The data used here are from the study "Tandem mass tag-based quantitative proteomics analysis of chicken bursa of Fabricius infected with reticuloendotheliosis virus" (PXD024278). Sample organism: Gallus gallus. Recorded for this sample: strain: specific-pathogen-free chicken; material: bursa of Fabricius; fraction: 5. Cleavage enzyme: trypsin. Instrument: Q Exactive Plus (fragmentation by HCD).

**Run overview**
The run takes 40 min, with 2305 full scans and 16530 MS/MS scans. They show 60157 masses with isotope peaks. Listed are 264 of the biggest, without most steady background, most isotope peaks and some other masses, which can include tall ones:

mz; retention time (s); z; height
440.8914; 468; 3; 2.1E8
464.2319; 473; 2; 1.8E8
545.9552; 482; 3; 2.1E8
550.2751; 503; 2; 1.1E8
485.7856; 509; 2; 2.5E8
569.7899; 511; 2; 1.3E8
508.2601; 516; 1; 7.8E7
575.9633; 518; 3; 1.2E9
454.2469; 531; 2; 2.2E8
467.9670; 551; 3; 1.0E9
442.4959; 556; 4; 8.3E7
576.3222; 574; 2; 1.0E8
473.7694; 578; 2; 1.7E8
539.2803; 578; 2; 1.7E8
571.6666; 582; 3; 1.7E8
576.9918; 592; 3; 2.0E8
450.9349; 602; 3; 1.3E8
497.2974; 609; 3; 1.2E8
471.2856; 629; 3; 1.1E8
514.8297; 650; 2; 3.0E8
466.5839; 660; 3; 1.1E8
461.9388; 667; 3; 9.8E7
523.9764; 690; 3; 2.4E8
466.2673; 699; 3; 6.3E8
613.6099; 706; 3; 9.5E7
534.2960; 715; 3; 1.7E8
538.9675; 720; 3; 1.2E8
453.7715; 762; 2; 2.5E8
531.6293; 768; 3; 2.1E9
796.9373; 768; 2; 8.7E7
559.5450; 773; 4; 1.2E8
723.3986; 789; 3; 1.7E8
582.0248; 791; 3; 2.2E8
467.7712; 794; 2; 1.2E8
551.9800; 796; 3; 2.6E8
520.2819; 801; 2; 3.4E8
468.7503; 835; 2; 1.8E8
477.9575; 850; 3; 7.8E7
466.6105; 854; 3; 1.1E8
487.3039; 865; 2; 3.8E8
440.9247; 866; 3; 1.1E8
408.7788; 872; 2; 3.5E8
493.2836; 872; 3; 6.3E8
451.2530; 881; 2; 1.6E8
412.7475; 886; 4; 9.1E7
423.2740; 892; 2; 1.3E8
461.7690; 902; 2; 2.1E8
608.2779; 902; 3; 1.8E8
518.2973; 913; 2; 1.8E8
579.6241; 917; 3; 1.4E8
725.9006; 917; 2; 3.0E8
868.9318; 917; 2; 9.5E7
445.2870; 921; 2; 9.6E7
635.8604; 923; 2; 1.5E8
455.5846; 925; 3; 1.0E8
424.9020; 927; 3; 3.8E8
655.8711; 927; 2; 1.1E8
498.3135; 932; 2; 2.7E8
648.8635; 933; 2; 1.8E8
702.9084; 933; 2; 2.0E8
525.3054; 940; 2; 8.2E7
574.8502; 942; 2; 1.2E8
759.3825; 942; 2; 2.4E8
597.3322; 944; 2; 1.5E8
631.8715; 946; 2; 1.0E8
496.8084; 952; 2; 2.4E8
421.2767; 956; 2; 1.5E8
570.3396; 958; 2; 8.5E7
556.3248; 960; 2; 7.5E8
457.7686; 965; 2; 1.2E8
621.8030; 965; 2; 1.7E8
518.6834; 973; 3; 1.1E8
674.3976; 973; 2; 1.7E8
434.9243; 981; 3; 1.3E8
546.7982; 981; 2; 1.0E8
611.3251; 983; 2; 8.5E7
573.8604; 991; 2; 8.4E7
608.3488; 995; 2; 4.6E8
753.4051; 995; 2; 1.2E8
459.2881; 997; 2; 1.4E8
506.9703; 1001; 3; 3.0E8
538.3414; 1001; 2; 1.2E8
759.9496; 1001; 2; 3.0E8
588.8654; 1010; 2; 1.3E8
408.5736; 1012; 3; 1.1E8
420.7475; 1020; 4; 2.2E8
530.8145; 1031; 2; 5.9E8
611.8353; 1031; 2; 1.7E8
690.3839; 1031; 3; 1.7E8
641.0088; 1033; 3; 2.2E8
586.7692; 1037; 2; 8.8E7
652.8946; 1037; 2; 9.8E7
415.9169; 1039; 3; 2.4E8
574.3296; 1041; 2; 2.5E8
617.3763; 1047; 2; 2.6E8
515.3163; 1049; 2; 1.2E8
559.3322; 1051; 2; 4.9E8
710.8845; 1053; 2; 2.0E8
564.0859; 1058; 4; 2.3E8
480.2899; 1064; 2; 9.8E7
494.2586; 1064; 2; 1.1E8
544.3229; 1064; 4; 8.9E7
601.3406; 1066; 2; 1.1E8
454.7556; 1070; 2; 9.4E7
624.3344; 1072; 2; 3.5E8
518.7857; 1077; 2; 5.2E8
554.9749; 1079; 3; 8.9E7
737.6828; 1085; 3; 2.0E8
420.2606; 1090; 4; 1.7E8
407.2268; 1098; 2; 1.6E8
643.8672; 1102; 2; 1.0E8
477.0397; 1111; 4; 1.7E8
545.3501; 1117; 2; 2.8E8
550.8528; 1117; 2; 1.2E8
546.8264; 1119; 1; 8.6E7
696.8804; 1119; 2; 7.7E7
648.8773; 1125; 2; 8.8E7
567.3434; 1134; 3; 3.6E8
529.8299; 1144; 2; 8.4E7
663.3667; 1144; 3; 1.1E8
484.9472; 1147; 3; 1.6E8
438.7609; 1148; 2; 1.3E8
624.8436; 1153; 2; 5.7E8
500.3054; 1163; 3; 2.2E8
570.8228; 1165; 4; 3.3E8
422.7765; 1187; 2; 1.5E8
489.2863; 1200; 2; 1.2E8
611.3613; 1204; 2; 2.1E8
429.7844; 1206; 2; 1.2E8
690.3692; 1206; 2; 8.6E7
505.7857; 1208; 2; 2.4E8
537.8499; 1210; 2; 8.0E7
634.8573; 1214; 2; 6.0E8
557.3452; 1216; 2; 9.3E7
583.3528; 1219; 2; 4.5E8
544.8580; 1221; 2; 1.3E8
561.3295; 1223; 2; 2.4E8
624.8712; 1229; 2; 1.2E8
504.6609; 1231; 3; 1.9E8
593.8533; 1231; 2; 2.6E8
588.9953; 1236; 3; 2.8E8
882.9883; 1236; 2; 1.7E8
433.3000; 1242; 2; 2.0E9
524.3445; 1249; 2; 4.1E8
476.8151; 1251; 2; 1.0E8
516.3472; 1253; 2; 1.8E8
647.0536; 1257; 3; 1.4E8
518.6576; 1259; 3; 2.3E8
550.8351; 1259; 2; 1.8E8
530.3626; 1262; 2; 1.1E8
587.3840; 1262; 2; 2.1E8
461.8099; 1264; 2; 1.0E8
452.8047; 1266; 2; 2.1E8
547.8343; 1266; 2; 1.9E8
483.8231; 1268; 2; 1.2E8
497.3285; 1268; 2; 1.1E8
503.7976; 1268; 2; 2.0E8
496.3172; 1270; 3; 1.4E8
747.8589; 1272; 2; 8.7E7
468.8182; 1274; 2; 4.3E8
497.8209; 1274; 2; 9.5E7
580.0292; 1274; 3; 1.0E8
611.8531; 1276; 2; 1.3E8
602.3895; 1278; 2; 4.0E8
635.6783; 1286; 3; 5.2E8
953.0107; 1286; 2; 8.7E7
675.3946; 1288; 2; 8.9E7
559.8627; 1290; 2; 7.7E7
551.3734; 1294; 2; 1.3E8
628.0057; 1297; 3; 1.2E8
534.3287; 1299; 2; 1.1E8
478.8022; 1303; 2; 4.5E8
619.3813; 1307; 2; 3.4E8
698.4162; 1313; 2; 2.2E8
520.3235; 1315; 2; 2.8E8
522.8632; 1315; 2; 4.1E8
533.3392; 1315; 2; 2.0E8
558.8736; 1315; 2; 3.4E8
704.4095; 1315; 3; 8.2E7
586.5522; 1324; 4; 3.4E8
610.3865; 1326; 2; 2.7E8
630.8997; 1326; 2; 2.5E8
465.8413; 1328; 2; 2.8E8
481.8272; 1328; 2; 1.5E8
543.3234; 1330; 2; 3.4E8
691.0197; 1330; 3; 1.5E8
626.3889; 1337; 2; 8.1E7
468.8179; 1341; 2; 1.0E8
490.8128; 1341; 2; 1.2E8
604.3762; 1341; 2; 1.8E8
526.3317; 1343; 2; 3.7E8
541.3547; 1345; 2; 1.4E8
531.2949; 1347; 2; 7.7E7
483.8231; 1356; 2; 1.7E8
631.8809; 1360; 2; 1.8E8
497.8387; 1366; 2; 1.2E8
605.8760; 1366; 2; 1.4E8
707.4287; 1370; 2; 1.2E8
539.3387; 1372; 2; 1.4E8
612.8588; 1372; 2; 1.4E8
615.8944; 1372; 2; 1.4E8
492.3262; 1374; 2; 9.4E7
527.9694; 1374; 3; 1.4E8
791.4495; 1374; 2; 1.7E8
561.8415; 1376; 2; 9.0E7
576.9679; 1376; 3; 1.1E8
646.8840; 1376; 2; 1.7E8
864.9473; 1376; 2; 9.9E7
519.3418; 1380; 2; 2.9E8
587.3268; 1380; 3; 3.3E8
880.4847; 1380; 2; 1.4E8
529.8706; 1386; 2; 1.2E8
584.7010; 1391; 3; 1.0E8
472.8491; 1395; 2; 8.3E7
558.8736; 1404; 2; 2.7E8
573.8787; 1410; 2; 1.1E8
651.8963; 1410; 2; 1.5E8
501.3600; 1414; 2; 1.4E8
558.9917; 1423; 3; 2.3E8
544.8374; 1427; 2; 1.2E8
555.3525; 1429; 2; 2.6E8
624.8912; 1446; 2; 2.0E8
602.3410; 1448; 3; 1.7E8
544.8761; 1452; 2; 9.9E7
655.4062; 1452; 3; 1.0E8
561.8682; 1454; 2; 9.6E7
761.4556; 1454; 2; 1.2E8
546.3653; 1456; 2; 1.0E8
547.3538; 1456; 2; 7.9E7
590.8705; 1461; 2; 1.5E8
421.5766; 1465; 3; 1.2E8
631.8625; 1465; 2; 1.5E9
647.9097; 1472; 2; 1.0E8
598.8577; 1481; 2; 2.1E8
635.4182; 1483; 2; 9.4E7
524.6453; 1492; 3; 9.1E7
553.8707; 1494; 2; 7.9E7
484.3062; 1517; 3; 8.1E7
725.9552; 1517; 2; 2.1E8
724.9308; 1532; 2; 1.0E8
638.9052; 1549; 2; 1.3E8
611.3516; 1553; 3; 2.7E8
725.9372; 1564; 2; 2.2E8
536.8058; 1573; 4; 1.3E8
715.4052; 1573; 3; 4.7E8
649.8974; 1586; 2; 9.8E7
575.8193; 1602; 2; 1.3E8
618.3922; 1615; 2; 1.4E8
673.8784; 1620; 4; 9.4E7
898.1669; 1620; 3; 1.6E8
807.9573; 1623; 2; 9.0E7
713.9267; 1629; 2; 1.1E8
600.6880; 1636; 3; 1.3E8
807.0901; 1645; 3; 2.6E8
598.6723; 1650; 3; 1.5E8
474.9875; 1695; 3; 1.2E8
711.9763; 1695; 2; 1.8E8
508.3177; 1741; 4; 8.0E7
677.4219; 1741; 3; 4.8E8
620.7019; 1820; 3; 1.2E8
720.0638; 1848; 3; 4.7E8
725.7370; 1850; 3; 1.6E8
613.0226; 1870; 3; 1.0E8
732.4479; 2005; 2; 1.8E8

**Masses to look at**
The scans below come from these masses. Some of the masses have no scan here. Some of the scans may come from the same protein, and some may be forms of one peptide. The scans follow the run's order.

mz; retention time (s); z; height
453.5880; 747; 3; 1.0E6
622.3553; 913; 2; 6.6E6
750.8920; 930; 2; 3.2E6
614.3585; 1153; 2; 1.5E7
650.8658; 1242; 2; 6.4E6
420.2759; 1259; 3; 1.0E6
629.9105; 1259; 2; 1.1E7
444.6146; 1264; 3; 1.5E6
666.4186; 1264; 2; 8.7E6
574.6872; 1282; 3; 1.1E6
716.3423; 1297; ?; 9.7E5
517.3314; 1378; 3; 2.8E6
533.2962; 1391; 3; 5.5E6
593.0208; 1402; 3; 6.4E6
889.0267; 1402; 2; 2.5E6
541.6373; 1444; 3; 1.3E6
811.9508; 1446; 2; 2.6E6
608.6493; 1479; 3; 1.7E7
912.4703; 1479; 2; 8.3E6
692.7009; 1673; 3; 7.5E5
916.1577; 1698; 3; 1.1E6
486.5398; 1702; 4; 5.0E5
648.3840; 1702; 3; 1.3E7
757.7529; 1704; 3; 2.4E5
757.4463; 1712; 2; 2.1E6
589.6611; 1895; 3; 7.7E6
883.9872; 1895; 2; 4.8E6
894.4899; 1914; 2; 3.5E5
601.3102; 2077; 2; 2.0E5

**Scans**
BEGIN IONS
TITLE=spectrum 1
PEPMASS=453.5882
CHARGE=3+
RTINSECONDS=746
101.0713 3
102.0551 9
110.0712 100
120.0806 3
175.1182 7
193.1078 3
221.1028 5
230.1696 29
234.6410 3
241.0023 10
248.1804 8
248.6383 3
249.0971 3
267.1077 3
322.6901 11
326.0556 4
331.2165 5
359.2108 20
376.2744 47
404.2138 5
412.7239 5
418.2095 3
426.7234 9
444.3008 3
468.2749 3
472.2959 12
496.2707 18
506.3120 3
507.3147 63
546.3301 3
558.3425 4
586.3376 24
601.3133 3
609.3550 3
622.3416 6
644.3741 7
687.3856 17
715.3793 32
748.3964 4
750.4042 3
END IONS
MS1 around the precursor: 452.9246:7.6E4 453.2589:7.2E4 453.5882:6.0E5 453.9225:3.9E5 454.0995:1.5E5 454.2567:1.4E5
Peak assignments: [(376.27, "y1 +K(+229.16)"), (507.31, "y2 +M"), (644.37, "y3 +H"), (322.69, "y3²⁺"), (359.21, "b1 +(+229.16)-E"), (472.30, "b2 +I"), (586.34, "b3 +N"), (715.38, "b4 +E"), (426.72, "b5²⁺ +H"), (418.21, "b5-NH3²⁺"), (331.22, "a1"), (444.30, "a2"), (558.34, "a3"), (687.39, "a4"), (249.10, "internal EH-H2O"), (267.11, "internal EH"), (102.06, "E immonium"), (110.07, "H immonium"), (230.17, "intact tag")]
Likeliest peptide: (+229.16)-EINEHMK(+229.16)
Confidence in the match: secure, 99%

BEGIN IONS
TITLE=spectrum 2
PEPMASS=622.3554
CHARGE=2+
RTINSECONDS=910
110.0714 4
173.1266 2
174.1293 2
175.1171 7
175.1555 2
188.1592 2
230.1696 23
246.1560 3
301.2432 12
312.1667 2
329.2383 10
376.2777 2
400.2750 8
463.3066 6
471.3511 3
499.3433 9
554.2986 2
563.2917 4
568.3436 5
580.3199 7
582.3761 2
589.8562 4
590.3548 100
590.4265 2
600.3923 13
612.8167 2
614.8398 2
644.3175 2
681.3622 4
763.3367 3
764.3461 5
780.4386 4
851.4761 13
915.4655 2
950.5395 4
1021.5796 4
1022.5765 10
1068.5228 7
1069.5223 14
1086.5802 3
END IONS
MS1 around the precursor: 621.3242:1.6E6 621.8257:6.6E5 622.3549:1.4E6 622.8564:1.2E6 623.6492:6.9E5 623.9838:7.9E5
Peak assignments: [(175.12, "y1 +R"), (246.16, "y2 +A"), (644.32, "y6"), (915.47, "y9 +AVT"), (329.24, "b1 +(+229.16)-V"), (400.28, "b2 +A"), (499.34, "b3 +V"), (600.39, "b4 +T"), (580.32, "y6-CH4SO"), (681.36, "y7-CH4SO"), (780.44, "y8-CH4SO"), (851.48, "y9-CH4SO"), (582.38, "b4-H2O"), (301.24, "a1"), (471.35, "a3"), (590.35, "precursor-CH4SO²⁺"), (230.17, "intact tag")]
Likeliest peptide: (+229.16)-VAVTPPGM(+15.99)AR
Confidence in the match: secure, 99%

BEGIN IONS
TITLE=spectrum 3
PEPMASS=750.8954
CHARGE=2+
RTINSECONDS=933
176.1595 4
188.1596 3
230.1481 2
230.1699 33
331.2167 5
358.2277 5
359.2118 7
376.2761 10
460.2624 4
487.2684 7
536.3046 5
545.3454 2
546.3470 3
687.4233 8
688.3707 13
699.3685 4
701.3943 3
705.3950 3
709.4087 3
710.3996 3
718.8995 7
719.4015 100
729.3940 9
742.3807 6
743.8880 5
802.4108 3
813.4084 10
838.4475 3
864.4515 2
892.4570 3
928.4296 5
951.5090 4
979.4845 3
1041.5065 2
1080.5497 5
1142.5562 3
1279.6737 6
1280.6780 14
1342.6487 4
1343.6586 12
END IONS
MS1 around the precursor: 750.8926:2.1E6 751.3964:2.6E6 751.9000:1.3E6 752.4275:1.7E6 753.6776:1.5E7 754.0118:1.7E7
Peak assignments: [(376.28, "y1 +K(+229.16)"), (536.30, "y2 +C(+57.02)"), (699.37, "y3 +Y"), (813.41, "y4 +N"), (928.43, "y5 +D"), (1041.51, "y6 +I"), (1142.56, "y7 +T"), (359.21, "b1 +(+229.16)-E"), (460.26, "b2 +T"), (688.37, "b4 +ID"), (802.41, "b5 +N"), (331.22, "a1"), (545.35, "a3"), (742.38, "precursor-NH3²⁺"), (230.17, "intact tag")]
Likeliest peptide: (+229.16)-ETIDNYC(+57.02)K(+229.16)
Confidence in the match: secure, 99%

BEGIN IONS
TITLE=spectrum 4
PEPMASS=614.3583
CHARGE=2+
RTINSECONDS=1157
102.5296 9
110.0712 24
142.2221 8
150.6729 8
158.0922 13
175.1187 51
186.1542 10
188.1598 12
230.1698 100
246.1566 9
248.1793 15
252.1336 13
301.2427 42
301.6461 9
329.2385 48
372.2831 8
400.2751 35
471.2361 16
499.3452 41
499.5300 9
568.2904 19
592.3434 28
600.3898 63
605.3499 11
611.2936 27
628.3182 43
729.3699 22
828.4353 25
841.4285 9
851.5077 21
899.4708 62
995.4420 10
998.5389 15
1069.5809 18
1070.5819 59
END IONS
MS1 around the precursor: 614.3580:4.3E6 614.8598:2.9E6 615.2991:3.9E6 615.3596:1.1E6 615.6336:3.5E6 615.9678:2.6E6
Against scan 2, the neutral mass is about 15.99 Da lighter. Shared peaks include scan 2's b1, b2, b3, b4, y1 and y2. Shifted by that mass: scan 2's y6 to 628.32, y9 to 899.47.
Peak assignments: [(175.12, "y1 +R"), (246.16, "y2 +A"), (628.32, "y6"), (729.37, "y7 +T"), (828.44, "y8 +V"), (899.47, "y9 +A"), (329.24, "b1 +(+229.16)-V"), (400.28, "b2 +A"), (499.35, "b3 +V"), (600.39, "b4 +T"), (851.51, "b7 +PPG"), (158.09, "y1-NH3"), (611.29, "y6-NH3"), (301.24, "a1"), (372.28, "a2"), (605.35, "precursor-H2O²⁺"), (252.13, "internal PPG"), (230.17, "intact tag")]
Likeliest peptide: (+229.16)-VAVTPPGMAR
Confidence in the match: secure, 99%

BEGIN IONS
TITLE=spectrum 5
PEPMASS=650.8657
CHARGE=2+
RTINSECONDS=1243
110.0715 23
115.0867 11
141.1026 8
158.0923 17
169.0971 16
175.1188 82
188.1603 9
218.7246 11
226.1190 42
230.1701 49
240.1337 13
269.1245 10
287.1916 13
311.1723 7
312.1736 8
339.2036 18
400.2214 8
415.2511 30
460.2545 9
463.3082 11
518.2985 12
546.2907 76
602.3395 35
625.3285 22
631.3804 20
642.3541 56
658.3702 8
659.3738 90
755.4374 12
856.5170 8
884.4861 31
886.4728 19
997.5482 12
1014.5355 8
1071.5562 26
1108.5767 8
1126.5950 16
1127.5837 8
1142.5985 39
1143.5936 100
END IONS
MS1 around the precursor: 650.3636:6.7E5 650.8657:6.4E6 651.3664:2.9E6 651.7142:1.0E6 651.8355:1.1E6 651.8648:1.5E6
Peak assignments: [(175.12, "y1 +R"), (642.35, "y5"), (755.44, "y6 +L"), (886.47, "y7 +M"), (1014.54, "y8 +Q"), (287.19, "b1 +(+229.16)-G"), (415.25, "b2 +Q"), (546.29, "b3 +M"), (659.37, "b4 +L"), (884.49, "b6 +PQ"), (1126.60, "b8 +LE"), (158.09, "y1-NH3"), (400.22, "y3-NH3"), (625.33, "y5-NH3"), (518.30, "a3"), (631.38, "a4"), (226.12, "internal PQ"), (339.20, "internal LPQ"), (230.17, "intact tag")]
Likeliest peptide: (+229.16)-GQMLPQLER
Confidence in the match: secure, 99%

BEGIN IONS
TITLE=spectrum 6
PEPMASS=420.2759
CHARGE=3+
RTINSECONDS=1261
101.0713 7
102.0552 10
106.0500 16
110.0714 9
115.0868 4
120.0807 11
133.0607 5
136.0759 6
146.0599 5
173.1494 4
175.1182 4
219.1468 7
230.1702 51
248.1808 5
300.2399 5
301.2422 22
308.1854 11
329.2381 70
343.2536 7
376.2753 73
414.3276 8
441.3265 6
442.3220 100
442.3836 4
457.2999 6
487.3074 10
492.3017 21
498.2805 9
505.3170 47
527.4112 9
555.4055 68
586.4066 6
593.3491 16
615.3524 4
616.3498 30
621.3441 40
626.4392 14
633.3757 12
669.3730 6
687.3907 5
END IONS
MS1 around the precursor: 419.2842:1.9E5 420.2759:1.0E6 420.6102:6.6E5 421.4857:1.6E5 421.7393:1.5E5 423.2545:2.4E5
Peak assignments: [(376.28, "y1 +K(+229.16)"), (505.32, "y2 +E"), (633.38, "y3 +Q"), (329.24, "b1 +(+229.16)-V"), (442.32, "b2 +L"), (555.41, "b3 +I"), (626.44, "b4 +A"), (487.31, "y2-H2O"), (616.35, "y3-NH3"), (308.19, "y3-H2O²⁺"), (687.39, "y4-NH3"), (301.24, "a1"), (414.33, "a2"), (527.41, "a3"), (101.07, "Q immonium"), (102.06, "E immonium"), (230.17, "intact tag")]
Likeliest peptide: (+229.16)-VLIAQEK(+229.16)
Confidence in the match: secure, 98%

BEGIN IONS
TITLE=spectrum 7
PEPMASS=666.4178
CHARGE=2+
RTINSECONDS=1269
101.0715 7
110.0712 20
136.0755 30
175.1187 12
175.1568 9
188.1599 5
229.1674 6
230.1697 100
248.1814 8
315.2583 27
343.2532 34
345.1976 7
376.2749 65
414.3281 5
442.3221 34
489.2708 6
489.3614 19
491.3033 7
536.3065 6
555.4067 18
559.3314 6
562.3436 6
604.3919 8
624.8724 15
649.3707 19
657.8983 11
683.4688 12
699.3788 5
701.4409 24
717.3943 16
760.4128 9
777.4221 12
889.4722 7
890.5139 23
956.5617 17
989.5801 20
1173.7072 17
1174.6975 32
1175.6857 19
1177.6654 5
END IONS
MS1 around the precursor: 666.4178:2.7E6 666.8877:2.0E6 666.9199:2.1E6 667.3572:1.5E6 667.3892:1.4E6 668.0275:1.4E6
Peak assignments: [(376.27, "y1 +K(+229.16)"), (491.30, "y2 +D"), (562.34, "y3 +A"), (649.37, "y4 +S"), (777.42, "y5 +Q"), (890.51, "y6 +L"), (989.58, "y7 +V"), (343.25, "b1 +(+229.16)-I"), (442.32, "b2 +V"), (555.41, "b3 +L"), (683.47, "b4 +Q"), (956.56, "b7 +SAD"), (315.26, "a1"), (414.33, "a2"), (657.90, "precursor-NH3²⁺"), (101.07, "Q immonium"), (230.17, "intact tag")]
Likeliest peptide: (+229.16)-IVLQSADK(+229.16)
Confidence in the match: secure, 99%

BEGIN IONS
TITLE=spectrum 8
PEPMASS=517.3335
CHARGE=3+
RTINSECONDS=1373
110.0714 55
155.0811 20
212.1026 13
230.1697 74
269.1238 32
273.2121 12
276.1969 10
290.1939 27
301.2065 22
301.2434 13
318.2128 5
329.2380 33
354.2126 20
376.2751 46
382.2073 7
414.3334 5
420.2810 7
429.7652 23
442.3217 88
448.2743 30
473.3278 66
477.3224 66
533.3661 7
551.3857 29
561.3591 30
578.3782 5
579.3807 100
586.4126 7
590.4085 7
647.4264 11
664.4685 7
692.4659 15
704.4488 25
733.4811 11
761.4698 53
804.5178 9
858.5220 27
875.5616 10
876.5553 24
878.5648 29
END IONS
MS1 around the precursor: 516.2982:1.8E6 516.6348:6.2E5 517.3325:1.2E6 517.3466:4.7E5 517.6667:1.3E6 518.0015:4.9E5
Peak assignments: [(376.28, "y1 +K(+229.16)"), (477.32, "y2 +T"), (590.41, "y3 +I"), (647.43, "y4 +G"), (704.45, "y5 +G"), (761.47, "y6 +G"), (858.52, "y7 +P"), (429.77, "y7²⁺"), (329.24, "b1 +(+229.16)-V"), (442.32, "b2 +L"), (579.38, "b3 +H"), (290.19, "b3²⁺"), (692.47, "b4 +I"), (301.24, "a1"), (551.39, "a3"), (664.47, "a4"), (155.08, "internal PG"), (212.10, "internal PGG"), (269.12, "internal PGGG"), (382.21, "internal PGGGI"), (110.07, "H immonium"), (230.17, "intact tag")]
Likeliest peptide: (+229.16)-VLHIPGGGITK(+229.16)
Confidence in the match: secure, 99%

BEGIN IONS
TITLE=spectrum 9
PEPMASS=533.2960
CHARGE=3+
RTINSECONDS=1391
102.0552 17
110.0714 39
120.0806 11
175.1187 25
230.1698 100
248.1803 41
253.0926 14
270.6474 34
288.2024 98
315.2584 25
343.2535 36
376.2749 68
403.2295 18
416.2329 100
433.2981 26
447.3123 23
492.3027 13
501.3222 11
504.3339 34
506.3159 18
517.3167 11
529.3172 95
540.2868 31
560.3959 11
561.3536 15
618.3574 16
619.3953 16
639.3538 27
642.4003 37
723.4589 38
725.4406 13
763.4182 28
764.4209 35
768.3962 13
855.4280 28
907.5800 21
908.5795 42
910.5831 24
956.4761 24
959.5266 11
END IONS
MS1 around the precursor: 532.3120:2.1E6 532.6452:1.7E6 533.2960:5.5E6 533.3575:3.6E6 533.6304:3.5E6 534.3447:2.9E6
Peak assignments: [(175.12, "y1 +R"), (288.20, "y2 +L"), (403.23, "y3 +D"), (540.29, "y4 +H"), (270.65, "y4²⁺"), (639.35, "y5 +V"), (768.40, "y6 +E"), (855.43, "y7 +S"), (956.48, "y8 +T"), (416.23, "b2 +(+229.16)-AD"), (529.32, "b3 +I"), (642.40, "b4 +L"), (959.53, "b7 +TSE"), (725.44, "b5-H2O"), (501.32, "a3"), (253.09, "internal HD"), (102.06, "E immonium"), (110.07, "H immonium"), (230.17, "intact tag")]
Likeliest peptide: (+229.16)-ADILTSEVHDLR
Confidence in the match: secure, 99%

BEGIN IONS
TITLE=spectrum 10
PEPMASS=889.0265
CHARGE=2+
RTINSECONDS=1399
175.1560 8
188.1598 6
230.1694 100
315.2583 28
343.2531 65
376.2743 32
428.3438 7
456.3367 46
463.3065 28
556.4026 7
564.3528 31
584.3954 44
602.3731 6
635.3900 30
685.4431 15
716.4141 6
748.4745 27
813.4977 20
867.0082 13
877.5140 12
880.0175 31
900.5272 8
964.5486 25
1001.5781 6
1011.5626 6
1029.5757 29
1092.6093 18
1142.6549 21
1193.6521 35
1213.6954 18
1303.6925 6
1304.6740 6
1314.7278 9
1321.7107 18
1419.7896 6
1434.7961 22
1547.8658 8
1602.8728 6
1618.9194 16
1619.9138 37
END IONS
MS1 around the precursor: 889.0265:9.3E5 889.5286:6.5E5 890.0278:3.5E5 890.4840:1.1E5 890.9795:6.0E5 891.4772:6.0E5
Peak assignments: [(376.27, "y1 +K(+229.16)"), (463.31, "y2 +S"), (564.35, "y3 +T"), (635.39, "y4 +A"), (748.47, "y5 +L"), (877.51, "y6 +E"), (964.55, "y7 +S"), (1092.61, "y8 +Q"), (1193.65, "y9 +T"), (1321.71, "y10 +Q"), (1434.80, "y11 +L"), (343.25, "b1 +(+229.16)-L"), (456.34, "b2 +L"), (584.40, "b3 +Q"), (685.44, "b4 +T"), (813.50, "b5 +Q"), (900.53, "b6 +S"), (1029.58, "b7 +E"), (1142.65, "b8 +L"), (1213.70, "b9 +A"), (1303.69, "y10-H2O"), (1304.67, "y10-NH3"), (1011.56, "b7-H2O"), (315.26, "a1"), (428.34, "a2"), (556.40, "a3"), (1001.58, "a7"), (880.02, "precursor-H2O²⁺"), (230.17, "intact tag")]
Likeliest peptide: (+229.16)-LLQTQSELATSK(+229.16)
Confidence in the match: secure, 99%

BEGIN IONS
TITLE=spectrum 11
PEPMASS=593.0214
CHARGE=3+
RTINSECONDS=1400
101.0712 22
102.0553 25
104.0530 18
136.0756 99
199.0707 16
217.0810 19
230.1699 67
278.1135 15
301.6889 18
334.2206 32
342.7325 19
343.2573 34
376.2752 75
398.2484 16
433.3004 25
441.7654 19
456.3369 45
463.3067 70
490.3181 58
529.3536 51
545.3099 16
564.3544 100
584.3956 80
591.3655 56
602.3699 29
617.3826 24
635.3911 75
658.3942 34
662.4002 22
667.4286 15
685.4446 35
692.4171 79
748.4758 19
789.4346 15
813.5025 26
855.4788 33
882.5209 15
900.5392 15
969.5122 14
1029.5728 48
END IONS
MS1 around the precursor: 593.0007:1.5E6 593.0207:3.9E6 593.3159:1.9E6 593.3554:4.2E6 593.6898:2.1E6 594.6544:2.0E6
Same neutral mass as scan 10, at another charge and at about the same time. Recurring here: that scan's b5, b6, b7, y1, y2, y3, y4 and y5.
Peak assignments: [(376.28, "y1 +K(+229.16)"), (463.31, "y2 +S"), (564.35, "y3 +T"), (635.39, "y4 +A"), (748.48, "y5 +L"), (343.26, "b1 +(+229.16)-L"), (456.34, "b2 +L"), (584.40, "b3 +Q"), (685.44, "b4 +T"), (813.50, "b5 +Q"), (900.54, "b6 +S"), (1029.57, "b7 +E"), (617.38, "y4-H2O"), (667.43, "b4-H2O"), (882.52, "b6-H2O"), (199.07, "internal SE-H2O"), (217.08, "internal SE"), (101.07, "Q immonium"), (102.06, "E immonium"), (230.17, "intact tag")]
Likeliest peptide: (+229.16)-LLQTQSELATSK(+229.16)
Confidence in the match: secure, 99%

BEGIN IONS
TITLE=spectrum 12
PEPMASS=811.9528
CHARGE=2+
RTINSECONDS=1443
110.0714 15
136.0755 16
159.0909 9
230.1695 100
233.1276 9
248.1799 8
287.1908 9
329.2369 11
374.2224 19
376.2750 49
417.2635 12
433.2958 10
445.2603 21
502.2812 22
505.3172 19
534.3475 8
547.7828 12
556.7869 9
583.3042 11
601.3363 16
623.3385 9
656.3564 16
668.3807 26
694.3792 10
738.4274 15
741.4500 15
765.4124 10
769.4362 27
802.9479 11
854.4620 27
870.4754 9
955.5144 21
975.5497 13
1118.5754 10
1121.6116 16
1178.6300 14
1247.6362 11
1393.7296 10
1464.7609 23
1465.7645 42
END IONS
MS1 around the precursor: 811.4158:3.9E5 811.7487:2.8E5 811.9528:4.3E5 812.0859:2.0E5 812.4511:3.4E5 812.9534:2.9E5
Peak assignments: [(376.28, "y1 +K(+229.16)"), (505.32, "y2 +E"), (668.38, "y3 +Y"), (854.46, "y4 +W"), (1121.61, "y7 +PGL"), (1178.63, "y8 +G"), (287.19, "b1 +(+229.16)-G"), (374.22, "b2 +S"), (445.26, "b3 +A"), (502.28, "b4 +G"), (656.36, "b6 +PG"), (769.44, "b7 +L"), (955.51, "b8 +W"), (1118.58, "b9 +Y"), (1247.64, "b10 +E"), (417.26, "a3"), (802.95, "precursor-H2O²⁺"), (136.08, "Y immonium"), (159.09, "W immonium"), (230.17, "intact tag")]
Likeliest peptide: (+229.16)-GSAGPGLWYEK(+229.16)
Confidence in the match: secure, 99%

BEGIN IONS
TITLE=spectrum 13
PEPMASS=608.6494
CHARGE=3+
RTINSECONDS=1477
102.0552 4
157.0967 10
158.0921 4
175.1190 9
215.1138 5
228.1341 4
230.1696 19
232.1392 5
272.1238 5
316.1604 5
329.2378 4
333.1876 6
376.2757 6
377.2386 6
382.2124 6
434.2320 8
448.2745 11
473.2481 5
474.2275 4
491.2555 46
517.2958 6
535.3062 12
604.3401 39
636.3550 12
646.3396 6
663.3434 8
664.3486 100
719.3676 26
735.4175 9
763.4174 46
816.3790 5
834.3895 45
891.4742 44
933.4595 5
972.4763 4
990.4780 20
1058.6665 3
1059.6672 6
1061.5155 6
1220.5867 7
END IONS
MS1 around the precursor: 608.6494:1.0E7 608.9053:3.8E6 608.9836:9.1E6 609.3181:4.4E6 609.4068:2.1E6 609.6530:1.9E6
Peak assignments: [(175.12, "y1 +R"), (232.14, "y2 +G"), (333.19, "y3 +T"), (434.23, "y4 +T"), (491.26, "y5 +G"), (604.34, "y6 +L"), (719.37, "y7 +D"), (834.39, "y8 +D"), (933.46, "y9 +V"), (990.48, "y10 +G"), (1061.52, "y11 +A"), (377.24, "b1 +(+229.16)-F"), (448.27, "b2 +A"), (535.31, "b3 +S"), (664.35, "b4 +E"), (763.42, "b5 +V"), (891.47, "b7 +AG"), (1220.59, "b10 +VDD"), (158.09, "y1-NH3"), (215.11, "y2-NH3"), (316.16, "y3-NH3"), (473.25, "y5-H2O"), (474.23, "y5-NH3"), (816.38, "y8-H2O"), (972.48, "y10-H2O"), (517.30, "b3-H2O"), (646.34, "b4-H2O"), (636.36, "a4"), (735.42, "a5"), (157.10, "internal GV"), (228.13, "internal VAG"), (272.12, "internal GVD"), (102.06, "E immonium"), (230.17, "intact tag")]
Likeliest peptide: (+229.16)-FASEVAGVDDLGTTGR
Confidence in the match: secure, 99%

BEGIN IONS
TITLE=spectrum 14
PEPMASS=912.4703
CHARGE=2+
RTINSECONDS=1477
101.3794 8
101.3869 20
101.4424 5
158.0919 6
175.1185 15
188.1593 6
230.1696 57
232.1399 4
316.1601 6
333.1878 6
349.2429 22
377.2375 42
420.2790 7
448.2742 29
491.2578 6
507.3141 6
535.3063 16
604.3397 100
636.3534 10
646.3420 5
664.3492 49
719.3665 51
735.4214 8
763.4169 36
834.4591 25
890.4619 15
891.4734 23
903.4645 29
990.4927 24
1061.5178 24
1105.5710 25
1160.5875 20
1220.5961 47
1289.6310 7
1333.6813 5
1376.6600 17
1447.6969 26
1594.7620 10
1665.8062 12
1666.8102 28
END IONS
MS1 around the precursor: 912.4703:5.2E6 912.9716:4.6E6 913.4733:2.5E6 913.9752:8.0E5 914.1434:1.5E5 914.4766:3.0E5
Same neutral mass as scan 13, in a different charge state and at about the same time. Shared peaks include that scan's b10, y1, y2, y3, y5, y6, y7 and y11.
Peak assignments: [(175.12, "y1 +R"), (232.14, "y2 +G"), (333.19, "y3 +T"), (491.26, "y5 +GT"), (604.34, "y6 +L"), (719.37, "y7 +D"), (1061.52, "y11"), (1160.59, "y12 +V"), (1289.63, "y13 +E"), (1376.66, "y14 +S"), (1447.70, "y15 +A"), (377.24, "b1 +(+229.16)-F"), (448.27, "b2 +A"), (535.31, "b3 +S"), (664.35, "b4 +E"), (763.42, "b5 +V"), (834.46, "b6 +A"), (891.47, "b7 +G"), (1105.57, "b9 +VD"), (1220.60, "b10 +D"), (1333.68, "b11 +L"), (158.09, "y1-NH3"), (316.16, "y3-NH3"), (646.34, "b4-H2O"), (349.24, "a1"), (420.28, "a2"), (507.31, "a3"), (636.35, "a4"), (735.42, "a5"), (903.46, "precursor-H2O²⁺"), (230.17, "intact tag")]
Likeliest peptide: (+229.16)-FASEVAGVDDLGTTGR
Confidence in the match: secure, 99%

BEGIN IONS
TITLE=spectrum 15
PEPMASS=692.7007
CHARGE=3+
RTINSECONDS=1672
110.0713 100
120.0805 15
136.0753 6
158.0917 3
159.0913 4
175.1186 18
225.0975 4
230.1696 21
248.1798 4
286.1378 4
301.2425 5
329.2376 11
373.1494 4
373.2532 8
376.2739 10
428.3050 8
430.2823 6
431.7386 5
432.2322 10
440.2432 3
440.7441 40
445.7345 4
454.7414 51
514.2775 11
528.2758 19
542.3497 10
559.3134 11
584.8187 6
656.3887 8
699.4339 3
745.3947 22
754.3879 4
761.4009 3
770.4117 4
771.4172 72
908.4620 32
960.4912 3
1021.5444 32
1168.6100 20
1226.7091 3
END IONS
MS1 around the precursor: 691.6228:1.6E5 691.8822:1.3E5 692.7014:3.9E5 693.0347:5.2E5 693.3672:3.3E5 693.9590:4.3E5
Peak assignments: [(175.12, "y1 +R"), (373.25, "y3 +VV"), (559.31, "y5 +GE"), (745.39, "y6 +W"), (1021.54, "y8 +LY"), (329.24, "b1 +(+229.16)-V"), (428.31, "b2 +V"), (542.35, "b3 +N"), (656.39, "b4 +N"), (771.42, "b5 +D"), (908.46, "b6 +H"), (454.74, "b6²⁺"), (528.28, "b7²⁺ +F"), (1168.61, "b8 +L"), (584.82, "b8²⁺"), (158.09, "y1-NH3"), (754.39, "b5-NH3"), (445.73, "b6-H2O²⁺"), (301.24, "a1"), (286.14, "internal GEV"), (373.15, "internal WGE"), (110.07, "H immonium"), (120.08, "F immonium"), (136.08, "Y immonium"), (159.09, "W immonium"), (230.17, "intact tag")]
Likeliest peptide: (+229.16)-VVNNDHFLYWGEVVR
Confidence in the match: secure, 99%

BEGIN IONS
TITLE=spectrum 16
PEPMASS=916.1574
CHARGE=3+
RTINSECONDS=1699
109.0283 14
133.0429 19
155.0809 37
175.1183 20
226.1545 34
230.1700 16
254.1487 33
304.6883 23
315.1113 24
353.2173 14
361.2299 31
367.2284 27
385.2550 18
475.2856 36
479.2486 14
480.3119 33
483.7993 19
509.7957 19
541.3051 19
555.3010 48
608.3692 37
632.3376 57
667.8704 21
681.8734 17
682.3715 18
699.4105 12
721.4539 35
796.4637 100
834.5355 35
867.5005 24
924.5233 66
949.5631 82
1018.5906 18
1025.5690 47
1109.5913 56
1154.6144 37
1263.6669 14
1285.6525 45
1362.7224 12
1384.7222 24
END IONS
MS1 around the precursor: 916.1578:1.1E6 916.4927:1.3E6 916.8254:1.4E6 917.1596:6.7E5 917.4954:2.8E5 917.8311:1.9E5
Peak assignments: [(175.12, "y1 +R"), (385.26, "y3 +PL"), (699.41, "y7"), (796.46, "y8 +P"), (867.50, "y9 +A"), (924.52, "y10 +G"), (1025.57, "y11 +T"), (1154.61, "y12 +E"), (1285.65, "y13 +M"), (1384.72, "y14 +V"), (367.23, "b1 +(+229.16)-H"), (480.31, "b2 +I"), (608.37, "b3 +Q"), (304.69, "b3²⁺"), (721.45, "b4 +L"), (361.23, "b4²⁺"), (834.54, "b5 +L"), (949.56, "b6 +D"), (475.29, "b6²⁺"), (1109.59, "b7 +C(+57.02)"), (555.30, "b7²⁺"), (1263.67, "b9 +PG"), (632.34, "b9²⁺"), (681.87, "b10²⁺ +V"), (155.08, "internal PG"), (254.15, "internal PGV"), (315.11, "internal C(+57.02)PG"), (353.22, "internal PGVV"), (133.04, "C(cam) immonium"), (230.17, "intact tag"), (682.37, "b10²⁺ iso1")]
Likeliest peptide: (+229.16)-HIQLLDC(+57.02)PGVVMETGAPTAAAPLR
Confidence in the match: secure, 99%

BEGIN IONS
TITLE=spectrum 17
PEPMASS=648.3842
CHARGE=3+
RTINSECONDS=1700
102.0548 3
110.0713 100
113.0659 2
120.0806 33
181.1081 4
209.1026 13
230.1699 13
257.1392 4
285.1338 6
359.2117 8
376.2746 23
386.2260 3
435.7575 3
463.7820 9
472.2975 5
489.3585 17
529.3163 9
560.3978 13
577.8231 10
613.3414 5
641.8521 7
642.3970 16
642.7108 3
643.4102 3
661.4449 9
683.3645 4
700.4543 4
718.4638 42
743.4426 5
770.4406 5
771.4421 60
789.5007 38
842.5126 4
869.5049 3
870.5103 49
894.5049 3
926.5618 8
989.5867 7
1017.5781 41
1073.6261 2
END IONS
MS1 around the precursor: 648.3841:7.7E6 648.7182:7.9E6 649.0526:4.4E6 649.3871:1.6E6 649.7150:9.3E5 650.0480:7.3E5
Peak assignments: [(376.27, "y1 +K(+229.16)"), (489.36, "y2 +L"), (560.40, "y3 +A"), (661.44, "y4 +T"), (718.46, "y5 +G"), (789.50, "y6 +A"), (926.56, "y7 +H"), (463.78, "y7²⁺"), (1073.63, "y8 +F"), (359.21, "b1 +(+229.16)-E"), (472.30, "b2 +L"), (529.32, "b3 +G"), (642.40, "b4 +L"), (771.44, "b5 +E"), (870.51, "b6 +V"), (1017.58, "b7 +F"), (577.82, "b8²⁺ +H"), (613.34, "b9²⁺ +A"), (641.85, "b10²⁺ +G"), (700.45, "y5-H2O"), (683.36, "b11-H2O²⁺"), (743.44, "a5"), (842.51, "a6"), (989.59, "a7"), (642.71, "precursor-NH3³⁺"), (181.11, "internal HA-CO"), (209.10, "internal HA"), (257.14, "internal FH-CO"), (285.13, "internal FH"), (102.05, "E immonium"), (110.07, "H immonium"), (120.08, "F immonium"), (230.17, "intact tag")]
Likeliest peptide: (+229.16)-ELGLEVFHAGTALK(+229.16)
Confidence in the match: secure, 99%

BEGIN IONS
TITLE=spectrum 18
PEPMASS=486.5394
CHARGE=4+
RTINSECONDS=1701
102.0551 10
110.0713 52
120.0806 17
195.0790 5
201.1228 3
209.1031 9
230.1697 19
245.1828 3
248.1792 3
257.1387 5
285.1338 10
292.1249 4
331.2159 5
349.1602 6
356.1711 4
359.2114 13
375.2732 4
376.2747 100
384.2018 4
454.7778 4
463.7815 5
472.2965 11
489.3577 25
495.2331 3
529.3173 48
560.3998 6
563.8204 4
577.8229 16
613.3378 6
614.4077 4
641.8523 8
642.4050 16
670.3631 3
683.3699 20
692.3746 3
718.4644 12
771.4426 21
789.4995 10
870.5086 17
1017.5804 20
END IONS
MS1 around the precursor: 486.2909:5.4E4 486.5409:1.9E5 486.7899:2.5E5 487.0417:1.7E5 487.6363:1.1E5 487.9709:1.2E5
The same neutral mass as scan 17, at another charge and at about the same time. Recurring here: that scan's b9²⁺, b10²⁺, y1, y2, y3, y5, y6 and y7²⁺.
Peak assignments: [(376.27, "y1 +K(+229.16)"), (489.36, "y2 +L"), (245.18, "y2²⁺"), (560.40, "y3 +A"), (718.46, "y5 +GT"), (789.50, "y6 +A"), (463.78, "y7²⁺ +H"), (359.21, "b1 +(+229.16)-E"), (472.30, "b2 +L"), (529.32, "b3 +G"), (642.41, "b4 +L"), (771.44, "b5 +E"), (870.51, "b6 +V"), (1017.58, "b7 +F"), (577.82, "b8²⁺ +H"), (613.34, "b9²⁺ +A"), (641.85, "b10²⁺ +G"), (692.37, "b11²⁺ +T"), (454.78, "y7-H2O²⁺"), (683.37, "b11-H2O²⁺"), (331.22, "a1"), (614.41, "a4"), (209.10, "internal HA"), (257.14, "internal FH-CO"), (285.13, "internal FH"), (356.17, "internal FHA"), (384.20, "internal VFH"), (102.06, "E immonium"), (110.07, "H immonium"), (120.08, "F immonium"), (230.17, "intact tag")]
Likeliest peptide: (+229.16)-ELGLEVFHAGTALK(+229.16)
Confidence in the match: secure, 99%

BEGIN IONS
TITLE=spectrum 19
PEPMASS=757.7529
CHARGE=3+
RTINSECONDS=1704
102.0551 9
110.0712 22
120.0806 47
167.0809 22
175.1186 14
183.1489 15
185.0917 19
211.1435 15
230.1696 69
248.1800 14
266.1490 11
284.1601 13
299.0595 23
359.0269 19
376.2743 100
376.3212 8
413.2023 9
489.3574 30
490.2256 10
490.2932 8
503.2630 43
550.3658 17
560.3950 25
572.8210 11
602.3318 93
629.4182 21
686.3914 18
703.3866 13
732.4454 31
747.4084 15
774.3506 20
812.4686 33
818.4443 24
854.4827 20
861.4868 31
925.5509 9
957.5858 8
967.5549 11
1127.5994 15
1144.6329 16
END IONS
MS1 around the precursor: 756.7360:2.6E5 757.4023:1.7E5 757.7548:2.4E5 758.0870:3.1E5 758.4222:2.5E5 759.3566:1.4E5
Peak assignments: [(376.27, "y1 +K(+229.16)"), (489.36, "y2 +I"), (560.40, "y3 +A"), (732.45, "y5 +GD"), (861.49, "y6 +E"), (1144.63, "y9 +PSV"), (572.82, "y9²⁺"), (503.26, "b3 +(+229.16)-DSA"), (602.33, "b4 +V"), (812.47, "b6 +PL"), (925.55, "b7 +L"), (1127.60, "b9 +N(+0.98)S"), (167.08, "internal SP-H2O"), (183.15, "internal PL-CO"), (185.09, "internal SP"), (211.14, "internal PL"), (266.15, "internal PSV-H2O"), (284.16, "internal PSV"), (413.20, "internal LN(+0.98)SP"), (102.06, "E immonium"), (230.17, "intact tag")]
Likeliest peptide: (+229.16)-DSAVPLLN(+0.98)SPSVEGDAIK(+229.16)
Confidence in the match: probable, 90%

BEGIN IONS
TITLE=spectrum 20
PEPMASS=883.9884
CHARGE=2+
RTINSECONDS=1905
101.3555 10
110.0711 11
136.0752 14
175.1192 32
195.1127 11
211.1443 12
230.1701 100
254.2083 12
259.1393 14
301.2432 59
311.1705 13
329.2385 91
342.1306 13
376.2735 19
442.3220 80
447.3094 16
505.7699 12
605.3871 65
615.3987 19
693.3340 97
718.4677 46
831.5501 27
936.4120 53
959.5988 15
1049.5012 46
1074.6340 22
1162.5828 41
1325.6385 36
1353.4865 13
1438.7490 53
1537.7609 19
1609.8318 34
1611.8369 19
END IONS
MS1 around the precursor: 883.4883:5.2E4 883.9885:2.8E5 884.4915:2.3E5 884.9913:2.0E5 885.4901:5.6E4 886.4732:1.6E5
Peak assignments: [(175.12, "y1 +R"), (693.33, "y6"), (936.41, "y9 +GAD"), (1049.50, "y10 +L"), (1162.58, "y11 +L"), (1325.64, "y12 +Y"), (1438.75, "y13 +L"), (329.24, "b1 +(+229.16)-V"), (442.32, "b2 +L"), (605.39, "b3 +Y"), (718.47, "b4 +L"), (831.55, "b5 +L"), (959.60, "b7 +GA"), (1074.63, "b8 +D"), (259.14, "y2-NH3"), (301.24, "a1"), (136.08, "Y immonium"), (230.17, "intact tag")]
Likeliest peptide: (+229.16)-VLYLLGADSGC(+57.02)ITR
Confidence in the match: secure, 99%

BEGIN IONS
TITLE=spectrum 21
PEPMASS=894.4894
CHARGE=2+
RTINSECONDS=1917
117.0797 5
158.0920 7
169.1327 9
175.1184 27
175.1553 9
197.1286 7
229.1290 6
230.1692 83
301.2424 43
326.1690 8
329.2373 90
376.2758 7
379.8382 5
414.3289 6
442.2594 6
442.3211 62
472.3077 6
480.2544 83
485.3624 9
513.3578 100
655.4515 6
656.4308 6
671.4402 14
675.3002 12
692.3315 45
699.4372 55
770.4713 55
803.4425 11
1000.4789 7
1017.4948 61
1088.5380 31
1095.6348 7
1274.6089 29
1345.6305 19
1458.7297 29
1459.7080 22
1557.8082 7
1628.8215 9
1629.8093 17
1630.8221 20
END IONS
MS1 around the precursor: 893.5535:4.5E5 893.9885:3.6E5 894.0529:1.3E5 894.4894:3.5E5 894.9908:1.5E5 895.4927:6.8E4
Peak assignments: [(175.12, "y1 +R"), (480.25, "y4 +FSA"), (692.33, "y6 +PD"), (1017.49, "y9 +PVE"), (1088.54, "y10 +A"), (1274.61, "y11 +W"), (1458.73, "y13 +LA"), (329.24, "b1 +(+229.16)-V"), (442.32, "b2 +L"), (513.36, "b3 +A"), (699.44, "b4 +W"), (770.47, "b5 +A"), (1095.63, "b8 +PVE"), (158.09, "y1-NH3"), (229.13, "y2-NH3"), (675.30, "y6-NH3"), (301.24, "a1"), (414.33, "a2"), (485.36, "a3"), (671.44, "a4"), (169.13, "internal PV-CO"), (197.13, "internal PV"), (326.17, "internal PVE"), (230.17, "intact tag")]
Likeliest peptide: (+229.16)-VLAWAPVEPDFSAR with an M+1 precursor
Confidence in the match: secure, 99%

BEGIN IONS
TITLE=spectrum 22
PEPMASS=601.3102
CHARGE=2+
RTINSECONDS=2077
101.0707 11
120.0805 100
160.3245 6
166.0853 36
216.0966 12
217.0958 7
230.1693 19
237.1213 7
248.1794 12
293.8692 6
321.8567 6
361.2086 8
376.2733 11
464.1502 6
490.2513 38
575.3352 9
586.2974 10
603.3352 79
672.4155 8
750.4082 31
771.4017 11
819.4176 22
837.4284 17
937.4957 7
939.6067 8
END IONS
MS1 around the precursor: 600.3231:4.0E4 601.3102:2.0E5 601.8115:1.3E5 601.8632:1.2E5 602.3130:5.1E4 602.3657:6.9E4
Peak assignments: [(166.09, "y1 +F"), (237.12, "y2 +A"), (361.21, "b1 +(+229.16)-M"), (490.25, "b2 +E"), (603.34, "b3 +L"), (750.41, "b4 +F"), (837.43, "b5 +S"), (819.42, "b5-H2O"), (575.34, "a3"), (216.10, "internal SQ"), (101.07, "Q immonium"), (120.08, "F immonium"), (230.17, "intact tag")]
Likeliest peptide: (+229.16)-MELFSQAF
Confidence in the match: secure, 99%

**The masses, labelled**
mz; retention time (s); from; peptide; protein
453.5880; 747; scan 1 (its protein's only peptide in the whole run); (+229.16)-EINEHMK(+229.16); SPIA5 (rests on one peptide)
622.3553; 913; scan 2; (+229.16)-VAVTPPGM(+15.99)AR; NDUFS1
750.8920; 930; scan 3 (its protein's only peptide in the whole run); (+229.16)-ETIDNYC(+57.02)K(+229.16); CPPED1 (rests on one peptide)
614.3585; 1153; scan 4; (+229.16)-VAVTPPGMAR; NDUFS1
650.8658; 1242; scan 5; (+229.16)-GQMLPQLER; GART
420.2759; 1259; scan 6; (+229.16)-VLIAQEK(+229.16); POLR2B
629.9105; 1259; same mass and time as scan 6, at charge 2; (+229.16)-VLIAQEK(+229.16); POLR2B
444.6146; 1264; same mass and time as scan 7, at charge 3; (+229.16)-IVLQSADK(+229.16); KIF15
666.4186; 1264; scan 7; (+229.16)-IVLQSADK(+229.16); KIF15
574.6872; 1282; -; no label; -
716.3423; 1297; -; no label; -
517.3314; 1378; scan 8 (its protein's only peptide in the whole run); (+229.16)-VLHIPGGGITK(+229.16); PSMG2 (rests on one peptide)
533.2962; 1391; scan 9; (+229.16)-ADILTSEVHDLR; KIF15
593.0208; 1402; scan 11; (+229.16)-LLQTQSELATSK(+229.16); KIF15
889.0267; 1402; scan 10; (+229.16)-LLQTQSELATSK(+229.16); KIF15
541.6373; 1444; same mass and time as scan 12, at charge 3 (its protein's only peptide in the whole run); (+229.16)-GSAGPGLWYEK(+229.16); MRM3 (rests on one peptide)
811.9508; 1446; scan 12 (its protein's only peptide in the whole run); (+229.16)-GSAGPGLWYEK(+229.16); MRM3 (rests on one peptide)
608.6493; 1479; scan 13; (+229.16)-FASEVAGVDDLGTTGR; NDUFS1
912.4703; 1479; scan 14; (+229.16)-FASEVAGVDDLGTTGR; NDUFS1
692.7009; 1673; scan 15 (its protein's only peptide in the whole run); (+229.16)-VVNNDHFLYWGEVVR; ARHGAP35 (rests on one peptide)
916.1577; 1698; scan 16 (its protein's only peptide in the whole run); (+229.16)-HIQLLDC(+57.02)PGVVMETGAPTAAAPLR; GN3L (rests on one peptide)
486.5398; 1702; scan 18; (+229.16)-ELGLEVFHAGTALK(+229.16); GART
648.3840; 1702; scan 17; (+229.16)-ELGLEVFHAGTALK(+229.16); GART
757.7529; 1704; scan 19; (+229.16)-DSAVPLLN(+0.98)SPSVEGDAIK(+229.16); KIF15
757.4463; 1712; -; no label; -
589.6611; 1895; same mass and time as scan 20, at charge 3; (+229.16)-VLYLLGADSGC(+57.02)ITR; NDUFS1
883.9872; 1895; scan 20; (+229.16)-VLYLLGADSGC(+57.02)ITR; NDUFS1
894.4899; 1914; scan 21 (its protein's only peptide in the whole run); (+229.16)-VLAWAPVEPDFSAR with an M+1 precursor; PUS3 (rests on one peptide)
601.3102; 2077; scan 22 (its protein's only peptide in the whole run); (+229.16)-MELFSQAF; Nucleoside-triphosphatase (F1NN66) (rests on one peptide)

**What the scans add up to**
- Scans 2, 4, 13, 14 and 20: 3 peptides of NADH-ubiquinone oxidoreductase 75 kDa subunit, mitochondrial (NDUFS1, A0A8V1AA37). These scans cover residues 243-258, 602-615 and 666-675 of its 785 residues.
- Scans 5, 17 and 18: 2 peptides of Trifunctional purine biosynthetic protein adenosine-3 (GART, P21872). These scans cover residues 362-375 and 596-604 of its 1003 residues.
- Scans 7, 9, 10, 11 and 19: 4 peptides of Kinesin family member 15 (KIF15, A0A8V0Z5V9). These scans cover residues 14-31, 596-607 and 801-820 of its 1406 residues.